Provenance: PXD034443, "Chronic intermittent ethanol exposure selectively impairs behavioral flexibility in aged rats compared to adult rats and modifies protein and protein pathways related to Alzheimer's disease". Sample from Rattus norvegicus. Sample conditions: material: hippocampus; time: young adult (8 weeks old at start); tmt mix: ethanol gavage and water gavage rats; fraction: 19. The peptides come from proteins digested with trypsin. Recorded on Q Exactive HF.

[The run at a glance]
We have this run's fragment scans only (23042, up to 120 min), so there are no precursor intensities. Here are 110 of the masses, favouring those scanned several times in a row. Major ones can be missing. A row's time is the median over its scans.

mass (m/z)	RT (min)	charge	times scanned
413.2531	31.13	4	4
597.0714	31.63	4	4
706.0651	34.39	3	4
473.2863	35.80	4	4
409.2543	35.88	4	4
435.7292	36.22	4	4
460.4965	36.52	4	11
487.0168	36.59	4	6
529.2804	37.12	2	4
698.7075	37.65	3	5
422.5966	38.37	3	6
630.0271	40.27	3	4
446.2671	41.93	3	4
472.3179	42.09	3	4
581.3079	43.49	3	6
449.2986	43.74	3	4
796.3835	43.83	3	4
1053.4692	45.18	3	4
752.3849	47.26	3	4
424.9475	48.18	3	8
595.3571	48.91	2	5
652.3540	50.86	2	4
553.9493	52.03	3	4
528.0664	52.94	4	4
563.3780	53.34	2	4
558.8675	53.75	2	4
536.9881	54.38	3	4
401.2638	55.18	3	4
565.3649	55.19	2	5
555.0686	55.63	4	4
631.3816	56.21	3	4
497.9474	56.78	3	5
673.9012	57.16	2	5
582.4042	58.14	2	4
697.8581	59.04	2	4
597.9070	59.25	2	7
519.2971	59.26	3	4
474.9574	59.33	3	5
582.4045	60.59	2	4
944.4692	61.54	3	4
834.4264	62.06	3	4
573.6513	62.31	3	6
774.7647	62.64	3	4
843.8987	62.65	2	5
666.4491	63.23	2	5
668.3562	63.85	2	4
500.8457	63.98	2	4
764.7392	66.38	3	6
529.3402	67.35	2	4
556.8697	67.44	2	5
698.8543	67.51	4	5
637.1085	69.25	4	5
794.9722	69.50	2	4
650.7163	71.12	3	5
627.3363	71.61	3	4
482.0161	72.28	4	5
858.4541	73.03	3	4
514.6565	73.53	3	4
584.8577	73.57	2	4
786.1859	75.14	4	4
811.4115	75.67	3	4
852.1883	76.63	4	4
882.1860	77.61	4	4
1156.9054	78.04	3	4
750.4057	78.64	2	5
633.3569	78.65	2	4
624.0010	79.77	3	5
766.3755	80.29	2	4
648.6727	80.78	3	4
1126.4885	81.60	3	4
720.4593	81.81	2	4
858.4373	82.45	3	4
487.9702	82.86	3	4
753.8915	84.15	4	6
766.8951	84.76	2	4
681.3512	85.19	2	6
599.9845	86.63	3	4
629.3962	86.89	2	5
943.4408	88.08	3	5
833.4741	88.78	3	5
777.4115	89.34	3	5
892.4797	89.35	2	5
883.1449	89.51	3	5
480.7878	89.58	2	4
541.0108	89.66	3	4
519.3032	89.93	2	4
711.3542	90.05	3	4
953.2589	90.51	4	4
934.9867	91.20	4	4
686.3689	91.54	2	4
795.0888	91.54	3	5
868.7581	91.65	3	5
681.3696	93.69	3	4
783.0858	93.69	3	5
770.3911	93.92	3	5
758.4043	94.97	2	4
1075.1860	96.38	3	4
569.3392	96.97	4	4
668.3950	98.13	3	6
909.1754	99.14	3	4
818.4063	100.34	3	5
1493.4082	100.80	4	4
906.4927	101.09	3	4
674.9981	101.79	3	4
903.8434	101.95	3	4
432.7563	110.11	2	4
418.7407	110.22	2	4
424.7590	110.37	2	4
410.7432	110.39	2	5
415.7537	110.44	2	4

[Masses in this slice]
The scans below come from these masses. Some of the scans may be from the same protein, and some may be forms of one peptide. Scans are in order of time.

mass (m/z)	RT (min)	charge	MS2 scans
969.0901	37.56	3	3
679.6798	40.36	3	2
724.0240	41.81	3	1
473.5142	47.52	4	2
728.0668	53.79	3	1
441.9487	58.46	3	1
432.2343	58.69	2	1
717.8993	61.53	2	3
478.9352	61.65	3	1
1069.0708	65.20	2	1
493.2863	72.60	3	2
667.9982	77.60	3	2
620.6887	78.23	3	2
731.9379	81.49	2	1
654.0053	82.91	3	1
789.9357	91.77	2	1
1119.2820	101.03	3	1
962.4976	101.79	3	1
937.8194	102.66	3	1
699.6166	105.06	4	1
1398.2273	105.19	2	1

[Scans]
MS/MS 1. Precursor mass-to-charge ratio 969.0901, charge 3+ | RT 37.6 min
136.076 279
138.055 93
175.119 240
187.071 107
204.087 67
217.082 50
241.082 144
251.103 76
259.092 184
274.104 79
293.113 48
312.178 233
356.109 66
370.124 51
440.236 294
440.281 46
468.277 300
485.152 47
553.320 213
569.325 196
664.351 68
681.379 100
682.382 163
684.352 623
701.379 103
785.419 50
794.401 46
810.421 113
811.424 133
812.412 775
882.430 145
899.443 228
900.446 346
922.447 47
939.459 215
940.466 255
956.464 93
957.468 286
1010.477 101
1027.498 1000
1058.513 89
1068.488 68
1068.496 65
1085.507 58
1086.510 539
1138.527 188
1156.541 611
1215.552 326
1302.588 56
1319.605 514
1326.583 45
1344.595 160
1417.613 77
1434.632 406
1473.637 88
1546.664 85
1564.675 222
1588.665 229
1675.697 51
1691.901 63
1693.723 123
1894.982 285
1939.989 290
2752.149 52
Ion assignments: 812.412 b4, 684.352 b3, 468.277 b1, 440.236 y3, 136.076 imm. Y, 940.466 y7 iso1, 175.119 y1, 312.178 y2, 899.443 b5, 939.459 y7, 553.320 y4, 569.325 b2, 810.421 y6, 681.379 y5, 956.464 b6, 274.104 internal-SGE, 1068.488 b7-17, 664.351 y5-17, 1085.507 b7, 794.401 b4-18, 440.281 a1
Peptide: (tmtpro)-YTDQSGEEEEDYESEEQIQHR (confident)
From: Ubiquinone biosynthesis protein COQ9, mitochondrial (Coq9, Q68FT1)

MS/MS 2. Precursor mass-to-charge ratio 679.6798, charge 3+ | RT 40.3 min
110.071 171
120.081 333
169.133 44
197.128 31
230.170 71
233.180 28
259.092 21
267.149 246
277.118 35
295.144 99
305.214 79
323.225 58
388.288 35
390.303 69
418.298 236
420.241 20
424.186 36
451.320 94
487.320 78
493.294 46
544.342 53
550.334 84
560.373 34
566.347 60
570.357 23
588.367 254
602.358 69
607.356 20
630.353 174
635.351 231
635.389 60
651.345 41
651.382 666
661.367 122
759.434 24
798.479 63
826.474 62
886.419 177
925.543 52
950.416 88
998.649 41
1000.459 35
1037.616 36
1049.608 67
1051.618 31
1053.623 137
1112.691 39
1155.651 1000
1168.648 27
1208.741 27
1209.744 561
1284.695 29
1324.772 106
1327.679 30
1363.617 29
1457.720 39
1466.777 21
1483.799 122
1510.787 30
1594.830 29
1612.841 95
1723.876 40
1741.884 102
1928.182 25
Ion assignments: 1209.744 y5, 120.081 imm. F, 267.149 a2, 1324.772 y6, 295.144 b2, 451.320 y1, 305.214 cleaved tag, 566.347 y2, 998.649 y3, 1112.691 y4, 424.186 b3, 759.434 internal-DPNK(tmtpro)
Peptide: FFEEC(cam)DPNK(tmtpro)DK(tmtpro) (confident)
From: SPARC-like protein 1 (Sparcl1, P24054)

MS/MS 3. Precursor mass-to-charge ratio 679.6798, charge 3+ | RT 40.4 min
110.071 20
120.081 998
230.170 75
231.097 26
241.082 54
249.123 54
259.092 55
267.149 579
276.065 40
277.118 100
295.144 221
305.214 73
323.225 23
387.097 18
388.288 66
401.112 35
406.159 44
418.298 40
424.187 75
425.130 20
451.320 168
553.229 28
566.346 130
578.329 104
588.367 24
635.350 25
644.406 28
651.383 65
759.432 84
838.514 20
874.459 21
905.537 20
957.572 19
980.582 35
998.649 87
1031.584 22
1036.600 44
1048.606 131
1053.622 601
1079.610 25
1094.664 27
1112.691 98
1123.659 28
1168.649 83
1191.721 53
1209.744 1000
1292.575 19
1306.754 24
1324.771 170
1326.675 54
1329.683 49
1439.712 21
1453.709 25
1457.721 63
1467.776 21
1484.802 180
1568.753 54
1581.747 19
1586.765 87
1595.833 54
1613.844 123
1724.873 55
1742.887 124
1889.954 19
The same precursor as scan 2 and at about the same time. Shared peaks include that scan's b2, b3, y1, y2, y3, y4, y5 and y6.
Ion assignments: 1209.744 y5, 120.081 imm. F, 267.149 a2, 295.144 b2, 1484.802 y7, 1324.771 y6, 451.320 y1, 566.346 y2, 1742.887 y9, 1613.844 y8, 277.118 internal-FE, 1112.691 y4, 998.649 y3, 759.432 internal-DPNK(tmtpro), 424.187 b3, 305.214 cleaved tag, 259.092 internal-EE, 1724.873 y9-18, 241.082 internal-EE-18, 249.123 internal-FE-28, 1595.833 y8-18, 406.159 internal-FEE, 276.065 internal-C(cam)D, 553.229 b4, 644.406 internal-PNK(tmtpro), 231.097 internal-EE-28, 1306.754 y6-18, 1467.776 y7-17, 1889.954 y10
Peptide: FFEEC(cam)DPNK(tmtpro)DK(tmtpro) (confident)
From: SPARC-like protein 1 (Sparcl1, P24054)

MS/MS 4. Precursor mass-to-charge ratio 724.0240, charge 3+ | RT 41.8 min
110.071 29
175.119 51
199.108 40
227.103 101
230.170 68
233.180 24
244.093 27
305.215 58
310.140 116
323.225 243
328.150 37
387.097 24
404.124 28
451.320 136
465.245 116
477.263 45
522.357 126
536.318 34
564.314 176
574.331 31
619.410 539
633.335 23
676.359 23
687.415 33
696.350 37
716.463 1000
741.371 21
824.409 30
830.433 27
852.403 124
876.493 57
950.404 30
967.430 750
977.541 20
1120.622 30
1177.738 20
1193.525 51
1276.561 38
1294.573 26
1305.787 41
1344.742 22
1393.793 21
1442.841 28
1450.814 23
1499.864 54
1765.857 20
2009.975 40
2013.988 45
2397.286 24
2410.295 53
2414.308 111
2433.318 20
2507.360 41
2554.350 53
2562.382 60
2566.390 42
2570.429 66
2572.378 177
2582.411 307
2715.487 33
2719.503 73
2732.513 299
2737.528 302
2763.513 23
Ion assignments: 716.463 y4, 967.430 b5, 619.410 y3, 564.314 b2, 451.320 y1, 522.357 y2, 852.403 b4, 310.140 internal-PET-18, 465.245 b1, 227.103 internal-PE, 305.215 cleaved tag, 876.493 y5, 1193.525 b7, 199.108 internal-PE-28, 1276.561 b8-18, 328.150 internal-PET, 696.350 a3, 536.318 a2, 950.404 b5-17, 824.409 a4, 404.124 internal-C(cam)QD, 244.093 internal-QD, 1294.573 b8, 977.541 y6
Peptide: (tmtpro)-C(cam)VC(cam)QDPETC(cam)PPAK(tmtpro) (confident)
From: SPARC-like protein 1 (Sparcl1, P24054)

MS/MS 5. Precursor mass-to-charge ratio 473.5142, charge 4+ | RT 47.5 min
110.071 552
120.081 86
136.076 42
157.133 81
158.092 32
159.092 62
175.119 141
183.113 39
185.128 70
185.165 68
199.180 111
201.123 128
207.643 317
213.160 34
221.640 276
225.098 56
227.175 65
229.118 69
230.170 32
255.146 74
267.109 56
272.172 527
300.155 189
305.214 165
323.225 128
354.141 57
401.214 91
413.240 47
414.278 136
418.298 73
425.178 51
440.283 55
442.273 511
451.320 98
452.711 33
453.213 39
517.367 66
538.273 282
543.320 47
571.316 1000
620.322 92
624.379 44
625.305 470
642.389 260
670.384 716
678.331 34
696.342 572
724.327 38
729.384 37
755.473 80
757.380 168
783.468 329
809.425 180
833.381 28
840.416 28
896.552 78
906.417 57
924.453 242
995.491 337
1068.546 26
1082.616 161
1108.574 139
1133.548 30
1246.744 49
Ion assignments: 571.316 b2, 670.384 b3, 696.342 y6, 110.071 imm. H, 272.172 y2, 442.273 b1, 625.305 y5, 995.491 y9, 783.468 b4, 538.273 y4, 221.640 b1^2+, 642.389 a3, 924.453 y8, 300.155 internal-LAD, 809.425 y7, 305.214 cleaved tag, 1082.616 b7, 175.119 y1, 1108.574 y10, 414.278 a1, 201.123 internal-EV-28, 199.180 internal-IL-28, 401.214 y3, 157.133 internal-LA-28, 755.473 a4, 896.552 b5, 255.146 y2-17, 185.128 internal-LA, 229.118 internal-EV, 185.165 internal-VI-28, 227.175 internal-IL, 354.141 internal-SHE, 267.109 internal-HE, 225.098 internal-SH, 425.178 internal-ASHE, 413.240 internal-ILAD, 543.320 a2, 678.331 y6-18, 213.160 internal-VI, 158.092 y1-17
Peptide: (tmtpro)-HEVILADIASHEPR (confident)
From: Spectrin alpha chain, erythrocytic 1 (Spta1, D4A678)

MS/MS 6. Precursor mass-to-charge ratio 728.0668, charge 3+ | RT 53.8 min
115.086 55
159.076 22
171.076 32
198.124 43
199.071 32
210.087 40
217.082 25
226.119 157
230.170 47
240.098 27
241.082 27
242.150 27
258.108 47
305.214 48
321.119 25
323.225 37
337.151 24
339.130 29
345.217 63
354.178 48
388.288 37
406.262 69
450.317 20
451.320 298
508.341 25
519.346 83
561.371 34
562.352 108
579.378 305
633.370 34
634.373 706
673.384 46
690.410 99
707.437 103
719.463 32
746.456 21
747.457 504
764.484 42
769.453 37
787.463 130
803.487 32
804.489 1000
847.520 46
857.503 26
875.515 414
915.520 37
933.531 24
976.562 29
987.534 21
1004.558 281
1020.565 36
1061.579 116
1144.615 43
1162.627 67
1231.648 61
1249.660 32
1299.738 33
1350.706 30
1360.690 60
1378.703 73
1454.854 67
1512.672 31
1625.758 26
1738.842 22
Ion assignments: 804.489 y4, 634.373 b3, 747.457 b4, 875.515 b5, 579.378 y2, 451.320 y1, 1004.558 b6, 226.119 internal-PQ, 787.463 y4-17, 1061.579 b7, 562.352 y2-17, 707.437 y3, 690.410 y3-17, 519.346 b2, 1378.703 b10, 406.262 b1, 1162.627 b8, 1231.648 b9-18, 1360.690 b10-18, 354.178 internal-PQQ, 305.214 cleaved tag, 258.108 internal-QE, 847.520 a5, 1144.615 b8-18, 198.124 internal-PQ-28, 915.520 y5-18, 1020.565 y6, 561.371 y2-18, 199.071 internal-SE-18, 1249.660 b9, 719.463 a4, 1350.706 a10, 976.562 a6, 242.150 internal-LQ, 240.098 internal-QE-18, 857.503 b5-18, 217.082 internal-SE, 933.531 y5, 159.076 internal-GT, 987.534 b6-17
Peptide: (tmtpro)-TLDLQEGTSEPQQK(tmtpro) (confident)
From: SPARC-like protein 1 (Sparcl1, P24054)

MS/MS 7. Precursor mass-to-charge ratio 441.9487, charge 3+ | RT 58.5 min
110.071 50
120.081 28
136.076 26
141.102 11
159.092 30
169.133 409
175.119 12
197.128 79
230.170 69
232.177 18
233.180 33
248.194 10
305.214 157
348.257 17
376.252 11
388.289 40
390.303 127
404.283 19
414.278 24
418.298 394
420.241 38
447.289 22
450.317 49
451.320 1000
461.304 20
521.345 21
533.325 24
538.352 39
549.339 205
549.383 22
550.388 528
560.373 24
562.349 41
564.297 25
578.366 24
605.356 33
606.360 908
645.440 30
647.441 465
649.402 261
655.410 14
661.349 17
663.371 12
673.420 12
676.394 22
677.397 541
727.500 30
Ion assignments: 451.320 y1, 606.360 b3, 677.397 b4, 550.388 y2, 647.441 y3, 169.133 internal-PV-28, 418.298 b1, 649.402 a4, 549.339 b2, 305.214 cleaved tag, 390.303 a1, 197.128 internal-PV, 578.366 a3, 521.345 a2
Peptide: (tmtpro)-LMGAPVK(tmtpro) (confident)
From: Tyrosine-protein kinase receptor TYRO3 (Tyro3, P55146)

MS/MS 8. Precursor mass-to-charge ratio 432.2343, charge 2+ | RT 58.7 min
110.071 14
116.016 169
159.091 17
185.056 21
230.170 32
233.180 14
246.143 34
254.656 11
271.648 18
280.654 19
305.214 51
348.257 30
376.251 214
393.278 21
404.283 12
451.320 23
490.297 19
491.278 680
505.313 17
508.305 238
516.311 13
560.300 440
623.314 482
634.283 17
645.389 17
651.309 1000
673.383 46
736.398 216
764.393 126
Ion assignments: none made
Peptide: unassigned

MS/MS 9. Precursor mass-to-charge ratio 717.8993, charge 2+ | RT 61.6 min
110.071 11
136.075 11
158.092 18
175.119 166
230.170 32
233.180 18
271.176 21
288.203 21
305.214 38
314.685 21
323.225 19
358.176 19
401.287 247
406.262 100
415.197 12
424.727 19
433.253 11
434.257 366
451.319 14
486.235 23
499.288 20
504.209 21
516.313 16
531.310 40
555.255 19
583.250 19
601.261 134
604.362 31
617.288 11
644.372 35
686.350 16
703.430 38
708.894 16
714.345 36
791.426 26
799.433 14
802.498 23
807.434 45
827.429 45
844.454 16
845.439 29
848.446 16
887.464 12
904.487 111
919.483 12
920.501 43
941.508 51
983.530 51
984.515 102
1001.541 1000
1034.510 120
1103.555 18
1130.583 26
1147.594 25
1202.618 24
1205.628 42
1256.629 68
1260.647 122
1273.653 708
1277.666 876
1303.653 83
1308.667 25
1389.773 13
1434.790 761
Ion assignments: 1001.541 y9, 1434.790 p, 434.257 b1, 401.287 y3, 175.119 y1, 601.261 internal-PPYGAD, 1034.510 b7, 904.487 y8, 984.515 y9-17, 406.262 a1, 983.530 y9-18, 807.434 y7, 531.310 b2, 305.214 cleaved tag, 644.372 y6, 791.426 b4, 1147.594 b8, 486.235 internal-PPYGA, 271.176 y2-17, 504.209 internal-PYGAD, 288.203 y2, 499.288 y4-17, 358.176 internal-PPY, 158.092 y1-17, 848.446 b5, 708.894 p-18^2+, 516.313 y4, 887.464 y8-17, 415.197 internal-PPYG, 919.483 b6, 136.075 imm. Y, 617.288 internal-PYGADI
Peptide: (tmtpro)-EPPYGADILR (confident)
From: Isoleucine--tRNA ligase, mitochondrial (Iars2, A0A0G2K261)

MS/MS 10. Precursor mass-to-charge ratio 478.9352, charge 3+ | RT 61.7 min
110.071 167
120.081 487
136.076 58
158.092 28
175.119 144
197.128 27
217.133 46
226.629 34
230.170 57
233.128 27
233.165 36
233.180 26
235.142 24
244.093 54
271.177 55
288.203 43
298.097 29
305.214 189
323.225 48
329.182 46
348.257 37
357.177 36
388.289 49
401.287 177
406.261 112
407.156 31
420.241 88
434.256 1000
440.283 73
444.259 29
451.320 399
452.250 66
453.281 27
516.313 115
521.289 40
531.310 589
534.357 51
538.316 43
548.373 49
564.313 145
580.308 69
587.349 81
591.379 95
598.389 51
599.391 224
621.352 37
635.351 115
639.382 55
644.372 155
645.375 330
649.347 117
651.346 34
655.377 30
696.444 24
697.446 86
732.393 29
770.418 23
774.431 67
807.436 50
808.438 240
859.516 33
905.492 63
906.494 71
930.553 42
Same neutral mass as scan 9, at another charge and at about the same time. Recurring here: that scan's b1, b2, y1, y2, y3, y4, y6 and y7.
Ion assignments: 434.256 b1, 531.310 b2, 305.214 cleaved tag, 401.287 y3, 644.372 y6, 175.119 y1, 516.313 y4, 406.261 a1, 587.349 y5, 136.076 imm. Y, 271.177 y2-17, 244.093 internal-GAD, 807.436 y7, 288.203 y2, 357.177 internal-GADI, 407.156 internal-YGAD, 158.092 y1-17
Peptide: (tmtpro)-EPPYGADILR (confident)
From: Isoleucine--tRNA ligase, mitochondrial (Iars2, A0A0G2K261)

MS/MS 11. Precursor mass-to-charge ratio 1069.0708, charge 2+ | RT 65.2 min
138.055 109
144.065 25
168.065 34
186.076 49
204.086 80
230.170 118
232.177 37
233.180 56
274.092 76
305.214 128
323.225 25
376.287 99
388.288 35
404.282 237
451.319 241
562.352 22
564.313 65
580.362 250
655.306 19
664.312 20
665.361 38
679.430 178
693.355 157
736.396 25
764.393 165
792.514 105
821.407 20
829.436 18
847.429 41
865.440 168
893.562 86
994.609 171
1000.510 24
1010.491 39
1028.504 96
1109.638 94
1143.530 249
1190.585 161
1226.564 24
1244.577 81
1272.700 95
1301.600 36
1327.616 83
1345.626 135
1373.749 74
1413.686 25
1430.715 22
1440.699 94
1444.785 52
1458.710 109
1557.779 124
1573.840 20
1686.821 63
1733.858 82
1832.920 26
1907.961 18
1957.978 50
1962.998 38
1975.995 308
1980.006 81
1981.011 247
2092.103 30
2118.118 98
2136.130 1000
Ion assignments: 580.362 y2, 1143.530 b7, 451.319 y1, 404.282 b1, 679.430 y3, 994.609 y6, 865.440 b5, 764.393 b4, 693.355 b3, 1345.626 b9, 305.214 cleaved tag, 1557.779 b11, 1458.710 b10, 792.514 y4, 376.287 a1, 1028.504 b6, 1272.700 y8, 1109.638 y7, 1440.699 b10-18, 893.562 y5, 1327.616 b9-18, 1733.858 y12, 1244.577 b8, 1373.749 y9, 564.313 b2, 1686.821 b12, 1444.785 y10, 847.429 b5-18, 1010.491 b6-18, 665.361 a3, 736.396 a4, 1000.510 a6, 1226.564 b8-18, 562.352 y2-18, 1430.715 a10, 1573.840 y11
Peptide: (tmtpro)-VC(cam)EATYDTTLVEK(tmtpro) (confident)
From: Protein tyrosine phosphatase type IVA 1 (Ptp4a1, Q78EG7)

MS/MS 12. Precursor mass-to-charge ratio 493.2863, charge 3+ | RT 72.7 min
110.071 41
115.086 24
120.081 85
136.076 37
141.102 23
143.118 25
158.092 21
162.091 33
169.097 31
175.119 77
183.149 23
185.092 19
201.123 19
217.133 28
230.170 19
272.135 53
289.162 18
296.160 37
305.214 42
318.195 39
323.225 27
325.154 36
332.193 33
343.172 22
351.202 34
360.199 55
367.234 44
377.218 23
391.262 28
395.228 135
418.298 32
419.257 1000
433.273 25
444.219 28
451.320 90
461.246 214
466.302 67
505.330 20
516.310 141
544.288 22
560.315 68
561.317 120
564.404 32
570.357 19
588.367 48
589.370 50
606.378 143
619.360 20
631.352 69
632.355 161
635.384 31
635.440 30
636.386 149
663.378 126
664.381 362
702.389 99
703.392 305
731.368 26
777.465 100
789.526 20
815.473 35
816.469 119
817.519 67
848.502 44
Ion assignments: 419.257 b1, 461.246 y4, 516.310 b2, 663.378 b3, 702.389 y7, 120.081 imm. F, 175.119 y1, 631.352 y6, 560.315 y5, 360.199 y3, 272.135 y2-17, 305.214 cleaved tag, 815.473 y8, 635.384 a3, 391.262 a1, 444.219 y4-17, 343.172 y3-17, 158.092 y1-17, 201.123 internal-VT, 289.162 y2
Peptide: (tmtpro)-NPFLAAVTANR (confident)
From: NADPH--cytochrome P450 reductase (Por, P00388)

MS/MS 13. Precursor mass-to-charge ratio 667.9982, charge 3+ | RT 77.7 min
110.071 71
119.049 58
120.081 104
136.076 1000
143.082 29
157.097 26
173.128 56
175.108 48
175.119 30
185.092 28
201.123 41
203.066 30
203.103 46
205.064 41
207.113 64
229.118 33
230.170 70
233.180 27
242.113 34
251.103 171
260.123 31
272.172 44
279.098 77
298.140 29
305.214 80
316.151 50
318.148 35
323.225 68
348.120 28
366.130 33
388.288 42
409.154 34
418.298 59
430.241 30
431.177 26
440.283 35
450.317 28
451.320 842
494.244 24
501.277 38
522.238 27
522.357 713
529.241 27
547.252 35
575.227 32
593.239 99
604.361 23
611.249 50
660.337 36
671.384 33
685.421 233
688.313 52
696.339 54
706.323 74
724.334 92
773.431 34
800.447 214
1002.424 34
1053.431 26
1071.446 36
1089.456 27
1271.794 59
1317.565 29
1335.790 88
Ion assignments: 136.076 imm. Y, 451.320 y1, 522.357 y2, 685.421 y3, 800.447 y4, 251.103 internal-YD-28, 120.081 imm. F, 593.239 b6-18, 724.334 b7, 305.214 cleaved tag, 279.098 internal-YD, 706.323 b7-18, 173.128 internal-SL-28, 696.339 a7, 316.151 internal-DSL, 611.249 b6, 175.108 a2, 203.103 b2, 205.064 internal-GM(ox), 201.123 internal-SL, 1071.446 b10-18, 660.337 b7-64, 547.252 b6-64, 318.148 internal-GM(ox)I, 409.154 internal-GFGM(ox), 1002.424 b9, 242.113 b3-18, 229.118 internal-LD, 366.130 internal-YDS, 260.123 b3, 203.066 internal-DS, 1317.565 b12, 298.140 internal-DSL-18, 348.120 internal-YDS-18, 185.092 b2-18, 1089.456 b10, 431.177 internal-DSLD
Peptide: TTGFGM(ox)IYDSLDYAK(tmtpro) (confident)
From: Small ribosomal subunit protein eS24 (Rps24, P62850)

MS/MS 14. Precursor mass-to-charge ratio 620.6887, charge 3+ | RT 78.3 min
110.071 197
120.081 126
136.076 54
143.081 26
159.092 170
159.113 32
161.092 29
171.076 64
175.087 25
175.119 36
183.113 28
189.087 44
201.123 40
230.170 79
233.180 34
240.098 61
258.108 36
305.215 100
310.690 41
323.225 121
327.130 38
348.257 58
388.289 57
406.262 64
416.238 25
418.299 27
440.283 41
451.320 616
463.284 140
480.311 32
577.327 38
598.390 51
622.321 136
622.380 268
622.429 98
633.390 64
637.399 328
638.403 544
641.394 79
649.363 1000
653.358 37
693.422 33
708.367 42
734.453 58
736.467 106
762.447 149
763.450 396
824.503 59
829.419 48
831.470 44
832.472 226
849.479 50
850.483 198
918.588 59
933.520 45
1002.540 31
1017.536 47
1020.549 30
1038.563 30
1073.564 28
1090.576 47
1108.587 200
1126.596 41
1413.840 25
Ion assignments: 649.363 b3, 451.320 y1, 637.399 y2, 159.092 imm. W, 762.447 b4, 463.284 b2, 736.467 y3, 305.215 cleaved tag, 406.262 b1, 734.453 a4, 849.479 b5, 831.470 b5-18, 310.690 y2-17^2+
Peptide: (tmtpro)-TGWISTSSVWK(tmtpro) (confident)
From: Isoleucine--tRNA ligase, mitochondrial (Iars2, A0A0G2K261)

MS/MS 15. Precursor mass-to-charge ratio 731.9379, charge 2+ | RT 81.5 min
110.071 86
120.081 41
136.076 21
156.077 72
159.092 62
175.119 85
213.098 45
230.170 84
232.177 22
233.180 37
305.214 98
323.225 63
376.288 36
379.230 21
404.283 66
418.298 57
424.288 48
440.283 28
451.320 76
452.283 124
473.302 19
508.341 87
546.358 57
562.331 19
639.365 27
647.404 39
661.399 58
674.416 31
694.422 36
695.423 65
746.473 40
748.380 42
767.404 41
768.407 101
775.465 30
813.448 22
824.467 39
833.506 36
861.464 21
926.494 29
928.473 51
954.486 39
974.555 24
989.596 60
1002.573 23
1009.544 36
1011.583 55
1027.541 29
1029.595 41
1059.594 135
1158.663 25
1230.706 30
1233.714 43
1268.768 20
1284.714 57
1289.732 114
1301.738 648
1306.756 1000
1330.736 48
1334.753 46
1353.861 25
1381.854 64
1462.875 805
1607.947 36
Ion assignments: 1462.875 p, 1059.594 y10, 305.214 cleaved tag, 175.119 y1, 404.283 b1, 159.092 imm. W, 989.596 b8, 746.473 b5, 647.404 b4, 376.288 a1, 833.506 b6, 1002.573 y9
Peptide: (tmtpro)-VGSVVSVGWLR (probable)
From: Sodium-dependent phosphate transporter 1 (Slc20a1, Q9JJP0)

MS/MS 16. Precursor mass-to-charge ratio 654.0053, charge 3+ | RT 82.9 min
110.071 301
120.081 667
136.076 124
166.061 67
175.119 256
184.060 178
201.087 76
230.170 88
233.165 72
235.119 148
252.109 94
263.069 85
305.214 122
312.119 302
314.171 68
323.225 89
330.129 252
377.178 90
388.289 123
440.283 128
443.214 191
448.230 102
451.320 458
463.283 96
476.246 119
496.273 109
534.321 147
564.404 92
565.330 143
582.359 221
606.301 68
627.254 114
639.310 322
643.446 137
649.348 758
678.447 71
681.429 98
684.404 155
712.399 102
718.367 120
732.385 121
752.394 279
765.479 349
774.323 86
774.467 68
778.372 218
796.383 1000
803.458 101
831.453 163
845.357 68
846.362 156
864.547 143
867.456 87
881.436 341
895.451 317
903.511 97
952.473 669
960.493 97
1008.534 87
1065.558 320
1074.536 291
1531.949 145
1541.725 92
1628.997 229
Ion assignments: 796.383 b5, 649.348 b4, 952.473 y8, 881.436 y7, 639.310 y5, 1065.558 y9, 895.451 b6, 752.394 y6, 175.119 y1, 778.372 b5-18, 831.453 b6-64, 534.321 b3, 136.076 imm. Y, 305.214 cleaved tag, 732.385 b5-64, 476.246 y4, 463.283 b2, 377.178 y3, 1008.534 b7, 867.456 a6, 263.069 internal-DM(ox), 201.087 internal-AE, 314.171 internal-LAE
Peptide: (tmtpro)-GTADM(ox)VLAELYVSDR (confident)
From: Asparagine--tRNA ligase, cytoplasmic (Nars1, F1LPV0)

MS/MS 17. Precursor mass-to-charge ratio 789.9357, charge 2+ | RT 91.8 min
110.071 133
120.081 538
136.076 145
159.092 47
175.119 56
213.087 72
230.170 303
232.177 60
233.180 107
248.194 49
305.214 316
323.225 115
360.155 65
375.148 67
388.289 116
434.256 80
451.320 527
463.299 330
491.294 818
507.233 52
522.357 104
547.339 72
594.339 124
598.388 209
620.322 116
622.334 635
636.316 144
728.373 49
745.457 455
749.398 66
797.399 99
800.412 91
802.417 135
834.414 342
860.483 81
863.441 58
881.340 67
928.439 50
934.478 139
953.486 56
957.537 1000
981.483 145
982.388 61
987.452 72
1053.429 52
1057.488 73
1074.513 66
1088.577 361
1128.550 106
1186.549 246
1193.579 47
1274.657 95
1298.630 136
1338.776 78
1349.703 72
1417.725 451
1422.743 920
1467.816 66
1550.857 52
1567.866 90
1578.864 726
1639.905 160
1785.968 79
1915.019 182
Ion assignments: 957.537 y5, 491.294 b1, 1578.864 p, 622.334 b2, 120.081 imm. F, 451.320 y1, 745.457 y3, 1088.577 y6, 834.414 b4, 463.299 a1, 305.214 cleaved tag, 598.388 y2, 981.483 b5, 594.339 a2, 1128.550 b6, 860.483 y4, 213.087 internal-PD, 360.155 internal-PDF, 953.486 a5, 159.092 imm. W
Peptide: (tmtpro)-WMPDFFK(tmtpro) (confident)
From: Katanin p60 ATPase-containing subunit A-like 1 (Katnal1, Q5XIK7)

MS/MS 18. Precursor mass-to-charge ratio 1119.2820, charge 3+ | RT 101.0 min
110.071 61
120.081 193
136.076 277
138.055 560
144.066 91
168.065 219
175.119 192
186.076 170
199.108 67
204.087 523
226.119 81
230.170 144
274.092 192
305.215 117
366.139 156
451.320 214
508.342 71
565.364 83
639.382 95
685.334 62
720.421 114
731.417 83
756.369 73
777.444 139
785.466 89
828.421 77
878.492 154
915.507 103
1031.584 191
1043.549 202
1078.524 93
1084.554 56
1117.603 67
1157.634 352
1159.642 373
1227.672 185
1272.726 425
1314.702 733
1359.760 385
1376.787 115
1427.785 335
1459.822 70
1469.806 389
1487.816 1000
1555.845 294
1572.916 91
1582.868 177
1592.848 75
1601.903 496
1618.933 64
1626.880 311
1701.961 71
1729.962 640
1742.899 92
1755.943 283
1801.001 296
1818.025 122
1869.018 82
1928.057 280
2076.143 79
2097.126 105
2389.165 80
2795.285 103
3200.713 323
Ion assignments: none made
Peptide: no confident match

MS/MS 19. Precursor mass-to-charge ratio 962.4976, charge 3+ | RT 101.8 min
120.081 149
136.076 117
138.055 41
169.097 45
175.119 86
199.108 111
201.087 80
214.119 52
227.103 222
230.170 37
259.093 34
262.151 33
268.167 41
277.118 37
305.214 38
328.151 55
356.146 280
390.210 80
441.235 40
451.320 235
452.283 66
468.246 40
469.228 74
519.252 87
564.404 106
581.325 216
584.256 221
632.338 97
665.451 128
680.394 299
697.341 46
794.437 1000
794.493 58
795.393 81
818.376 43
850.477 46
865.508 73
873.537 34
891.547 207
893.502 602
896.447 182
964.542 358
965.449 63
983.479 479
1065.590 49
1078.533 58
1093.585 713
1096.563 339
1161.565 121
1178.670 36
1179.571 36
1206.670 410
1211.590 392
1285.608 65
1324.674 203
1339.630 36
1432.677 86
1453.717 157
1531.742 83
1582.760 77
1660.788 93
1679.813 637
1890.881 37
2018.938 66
Ion assignments: 794.437 b4, 1093.585 b7, 1679.813 y14, 893.502 b5, 983.479 y8, 1206.670 b8, 1211.590 y10, 964.542 b6, 1096.563 y9, 680.394 b3, 356.146 internal-PEE, 227.103 internal-PE, 584.256 internal-PEEID, 581.325 b2, 1324.674 y11, 896.447 y7, 1453.717 y12, 120.081 imm. F, 136.076 imm. Y, 199.108 internal-PE-28, 632.338 y5, 519.252 y4, 175.119 y1, 795.393 y6, 201.087 internal-AE, 390.210 y3, 1582.760 y13, 469.228 internal-ELPE, 865.508 a5, 452.283 b1, 214.119 internal-VN, 1065.590 a7, 697.341 internal-PEEIDI, 305.214 cleaved tag, 1178.670 a8, 259.093 internal-EE, 262.151 y2
Peptide: (tmtpro)-FEVNVAELPEEIDISTYIEQSR (confident)
From: ATP-dependent RNA helicase DDX39A (Ddx39a, Q5U216)

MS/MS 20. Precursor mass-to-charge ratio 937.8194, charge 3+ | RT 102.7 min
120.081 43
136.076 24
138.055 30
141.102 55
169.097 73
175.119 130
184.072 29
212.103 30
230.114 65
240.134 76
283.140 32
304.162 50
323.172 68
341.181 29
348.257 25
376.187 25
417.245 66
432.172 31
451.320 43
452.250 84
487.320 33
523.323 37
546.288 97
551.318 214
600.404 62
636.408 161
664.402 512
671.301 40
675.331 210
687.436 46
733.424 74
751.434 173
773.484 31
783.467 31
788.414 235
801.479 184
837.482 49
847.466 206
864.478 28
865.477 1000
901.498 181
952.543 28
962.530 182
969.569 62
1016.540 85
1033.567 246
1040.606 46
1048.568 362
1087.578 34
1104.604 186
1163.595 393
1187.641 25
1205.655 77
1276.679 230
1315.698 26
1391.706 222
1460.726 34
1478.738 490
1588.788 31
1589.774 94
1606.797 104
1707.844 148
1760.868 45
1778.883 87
Ion assignments: 865.477 b5, 664.402 b3, 1478.738 y12, 1163.595 y9, 1048.568 y8, 1033.567 b7, 788.414 y6, 1276.679 y10, 1391.706 y11, 551.318 b2, 675.331 y5, 847.466 b5-18, 1104.604 b8, 801.479 b5-64, 962.530 b6, 901.498 y7, 751.434 b4, 636.408 a3, 1707.844 y14, 175.119 y1, 1606.797 y13, 546.288 y4, 1589.774 y13-17, 1778.883 y15, 1016.540 b7-17, 452.250 b1, 1205.655 b9, 240.134 internal-PAA, 733.424 b4-18, 169.097 internal-PA, 417.245 y3, 230.114 internal-TQ, 969.569 b7-64, 600.404 b3-64, 141.102 internal-PA-28, 304.162 y2, 837.482 a5, 687.436 b4-64, 1040.606 b8-64, 1760.868 y15-18, 120.081 imm. F, 523.323 a2, 1460.726 y12-18, 1087.578 b8-17, 487.320 b2-64, 283.140 internal-NPA, 1588.788 y13-18, 432.172 internal-TQSD, 212.103 internal-NP, 341.181 internal-PAAT, 1315.698 b10-18, 376.187 internal-IDF, 1187.641 b9-18
Peptide: (tmtpro)-M(ox)VISNPAATQSDIDFLIEEIER (confident)
From: Glutamate decarboxylase 1 (Gad1, P18088)

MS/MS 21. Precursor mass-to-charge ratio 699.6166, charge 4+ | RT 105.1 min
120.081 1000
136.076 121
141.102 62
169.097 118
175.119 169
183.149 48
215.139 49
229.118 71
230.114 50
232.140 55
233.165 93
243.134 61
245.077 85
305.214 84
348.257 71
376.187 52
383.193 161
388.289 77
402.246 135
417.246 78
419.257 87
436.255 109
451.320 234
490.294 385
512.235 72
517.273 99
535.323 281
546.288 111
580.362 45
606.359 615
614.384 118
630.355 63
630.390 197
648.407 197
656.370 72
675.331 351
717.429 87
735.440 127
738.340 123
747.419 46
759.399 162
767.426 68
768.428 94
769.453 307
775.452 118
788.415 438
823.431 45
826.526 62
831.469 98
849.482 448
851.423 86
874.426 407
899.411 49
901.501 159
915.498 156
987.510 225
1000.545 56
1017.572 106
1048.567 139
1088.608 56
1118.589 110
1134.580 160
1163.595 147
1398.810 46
Compared with scan 20, the neutral mass is about 16.00 Da lighter. Shared peaks include that scan's y1, y3, y4, y5, y6, y7, y8 and y9. Moved by the same mass: scan 20's b1 to 436.255, b2 to 535.323, b3 to 648.407, b4 to 735.440, b5 to 849.482.
Ion assignments: 120.081 imm. F, 849.482 b5, 788.415 y6, 675.331 y5, 535.323 b2, 630.390 b3-18, 648.407 b3, 175.119 y1, 901.501 y7, 1163.595 y9, 1048.567 y8, 735.440 b4, 169.097 internal-PA, 546.288 y4, 436.255 b1, 1017.572 b7, 831.469 b5-18, 717.429 b4-18, 305.214 cleaved tag, 417.246 y3, 229.118 internal-DI, 141.102 internal-PA-28, 243.134 internal-IE, 1000.545 b7-17, 1088.608 b8, 376.187 internal-IDF, 230.114 internal-TQ, 215.139 internal-IE-28
Peptide: (tmtpro)-MVISNPAATQSDIDFLIEEIER (confident)
From: Glutamate decarboxylase 1 (Gad1, P18088)

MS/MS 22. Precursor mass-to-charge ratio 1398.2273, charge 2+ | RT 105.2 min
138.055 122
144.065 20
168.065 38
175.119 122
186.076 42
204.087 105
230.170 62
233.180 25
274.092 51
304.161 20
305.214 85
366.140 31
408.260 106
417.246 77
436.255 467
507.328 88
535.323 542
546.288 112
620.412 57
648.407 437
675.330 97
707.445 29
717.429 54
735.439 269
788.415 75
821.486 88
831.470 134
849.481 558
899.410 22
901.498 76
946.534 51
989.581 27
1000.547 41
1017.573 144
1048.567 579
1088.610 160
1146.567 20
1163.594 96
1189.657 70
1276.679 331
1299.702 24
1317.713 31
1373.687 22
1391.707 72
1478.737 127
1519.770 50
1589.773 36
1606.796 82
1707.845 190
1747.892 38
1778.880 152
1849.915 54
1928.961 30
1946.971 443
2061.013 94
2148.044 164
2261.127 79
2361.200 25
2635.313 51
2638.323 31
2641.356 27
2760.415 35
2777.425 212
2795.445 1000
The same neutral mass as scan 21, at another charge and at about the same time. Recurring here: that scan's y1, y3, y4, y5, y6, y7, y8 and y9.
Ion assignments: 2795.445 p, 1048.567 y8, 849.481 b5, 535.323 b2, 436.255 b1, 1946.971 y17, 648.407 b3, 1276.679 y10, 735.439 b4, 1707.845 y14, 2148.044 y19, 1088.610 b8, 1778.880 y15, 1017.573 b7, 831.470 b5-18, 1478.737 y12, 175.119 y1, 546.288 y4, 408.260 a1, 675.330 y5, 1163.594 y9, 2061.013 y18, 507.328 a2, 821.486 a5, 305.214 cleaved tag, 1606.796 y13, 2261.127 y20, 417.246 y3, 901.498 y7, 788.415 y6, 1391.707 y11, 1189.657 b9, 620.412 a3, 1849.915 y16, 717.429 b4-18, 946.534 b6, 1519.770 b12, 1000.547 b7-17, 1747.892 b14, 1589.773 y13-17, 1317.713 b10, 1928.961 y17-18, 707.445 a4, 989.581 a7, 2361.200 b19-18, 1299.702 b10-18, 1373.687 y11-18, 1146.567 y9-17, 304.161 y2
Peptide: (tmtpro)-MVISNPAATQSDIDFLIEEIER (confident)
From: Glutamate decarboxylase 1 (Gad1, P18088)

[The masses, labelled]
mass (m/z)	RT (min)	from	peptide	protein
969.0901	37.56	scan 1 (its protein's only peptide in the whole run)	(tmtpro)-YTDQSGEEEEDYESEEQIQHR	Coq9 (rests on one peptide)
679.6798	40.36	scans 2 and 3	FFEEC(cam)DPNK(tmtpro)DK(tmtpro)	Sparcl1
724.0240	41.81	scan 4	(tmtpro)-C(cam)VC(cam)QDPETC(cam)PPAK(tmtpro)	Sparcl1
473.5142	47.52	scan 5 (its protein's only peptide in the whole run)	(tmtpro)-HEVILADIASHEPR	Spta1 (rests on one peptide)
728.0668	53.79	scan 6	(tmtpro)-TLDLQEGTSEPQQK(tmtpro)	Sparcl1
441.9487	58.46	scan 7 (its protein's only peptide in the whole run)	(tmtpro)-LMGAPVK(tmtpro)	Tyro3 (rests on one peptide)
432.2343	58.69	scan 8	unknown	-
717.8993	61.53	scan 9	(tmtpro)-EPPYGADILR	Iars2
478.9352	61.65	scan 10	(tmtpro)-EPPYGADILR	Iars2
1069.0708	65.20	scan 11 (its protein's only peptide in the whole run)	(tmtpro)-VC(cam)EATYDTTLVEK(tmtpro)	Ptp4a1 (rests on one peptide)
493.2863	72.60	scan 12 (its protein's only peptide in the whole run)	(tmtpro)-NPFLAAVTANR	Por (rests on one peptide)
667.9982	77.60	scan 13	TTGFGM(ox)IYDSLDYAK(tmtpro)	Rps24
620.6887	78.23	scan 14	(tmtpro)-TGWISTSSVWK(tmtpro)	Iars2
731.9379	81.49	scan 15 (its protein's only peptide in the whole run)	(tmtpro)-VGSVVSVGWLR	Slc20a1 (rests on one peptide)
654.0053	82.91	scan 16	(tmtpro)-GTADM(ox)VLAELYVSDR	Nars1
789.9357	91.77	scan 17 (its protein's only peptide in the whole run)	(tmtpro)-WMPDFFK(tmtpro)	Katnal1 (rests on one peptide)
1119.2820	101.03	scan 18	unknown	-
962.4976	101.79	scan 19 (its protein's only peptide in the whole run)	(tmtpro)-FEVNVAELPEEIDISTYIEQSR	Ddx39a (rests on one peptide)
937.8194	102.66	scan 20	(tmtpro)-M(ox)VISNPAATQSDIDFLIEEIER	Gad1
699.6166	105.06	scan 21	(tmtpro)-MVISNPAATQSDIDFLIEEIER	Gad1
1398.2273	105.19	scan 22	(tmtpro)-MVISNPAATQSDIDFLIEEIER	Gad1

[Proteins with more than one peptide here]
- Scans 2, 3, 4 and 6: 3 peptides of SPARC-like protein 1 (Sparcl1, P24054). These scans cover residues 107-120, 424-436 and 600-610 of its 634 residues.
- Scans 9, 10 and 14: 2 peptides of Isoleucine--tRNA ligase, mitochondrial (Iars2, A0A0G2K261). These scans cover residues 688-697 and 861-871 of its 986 residues.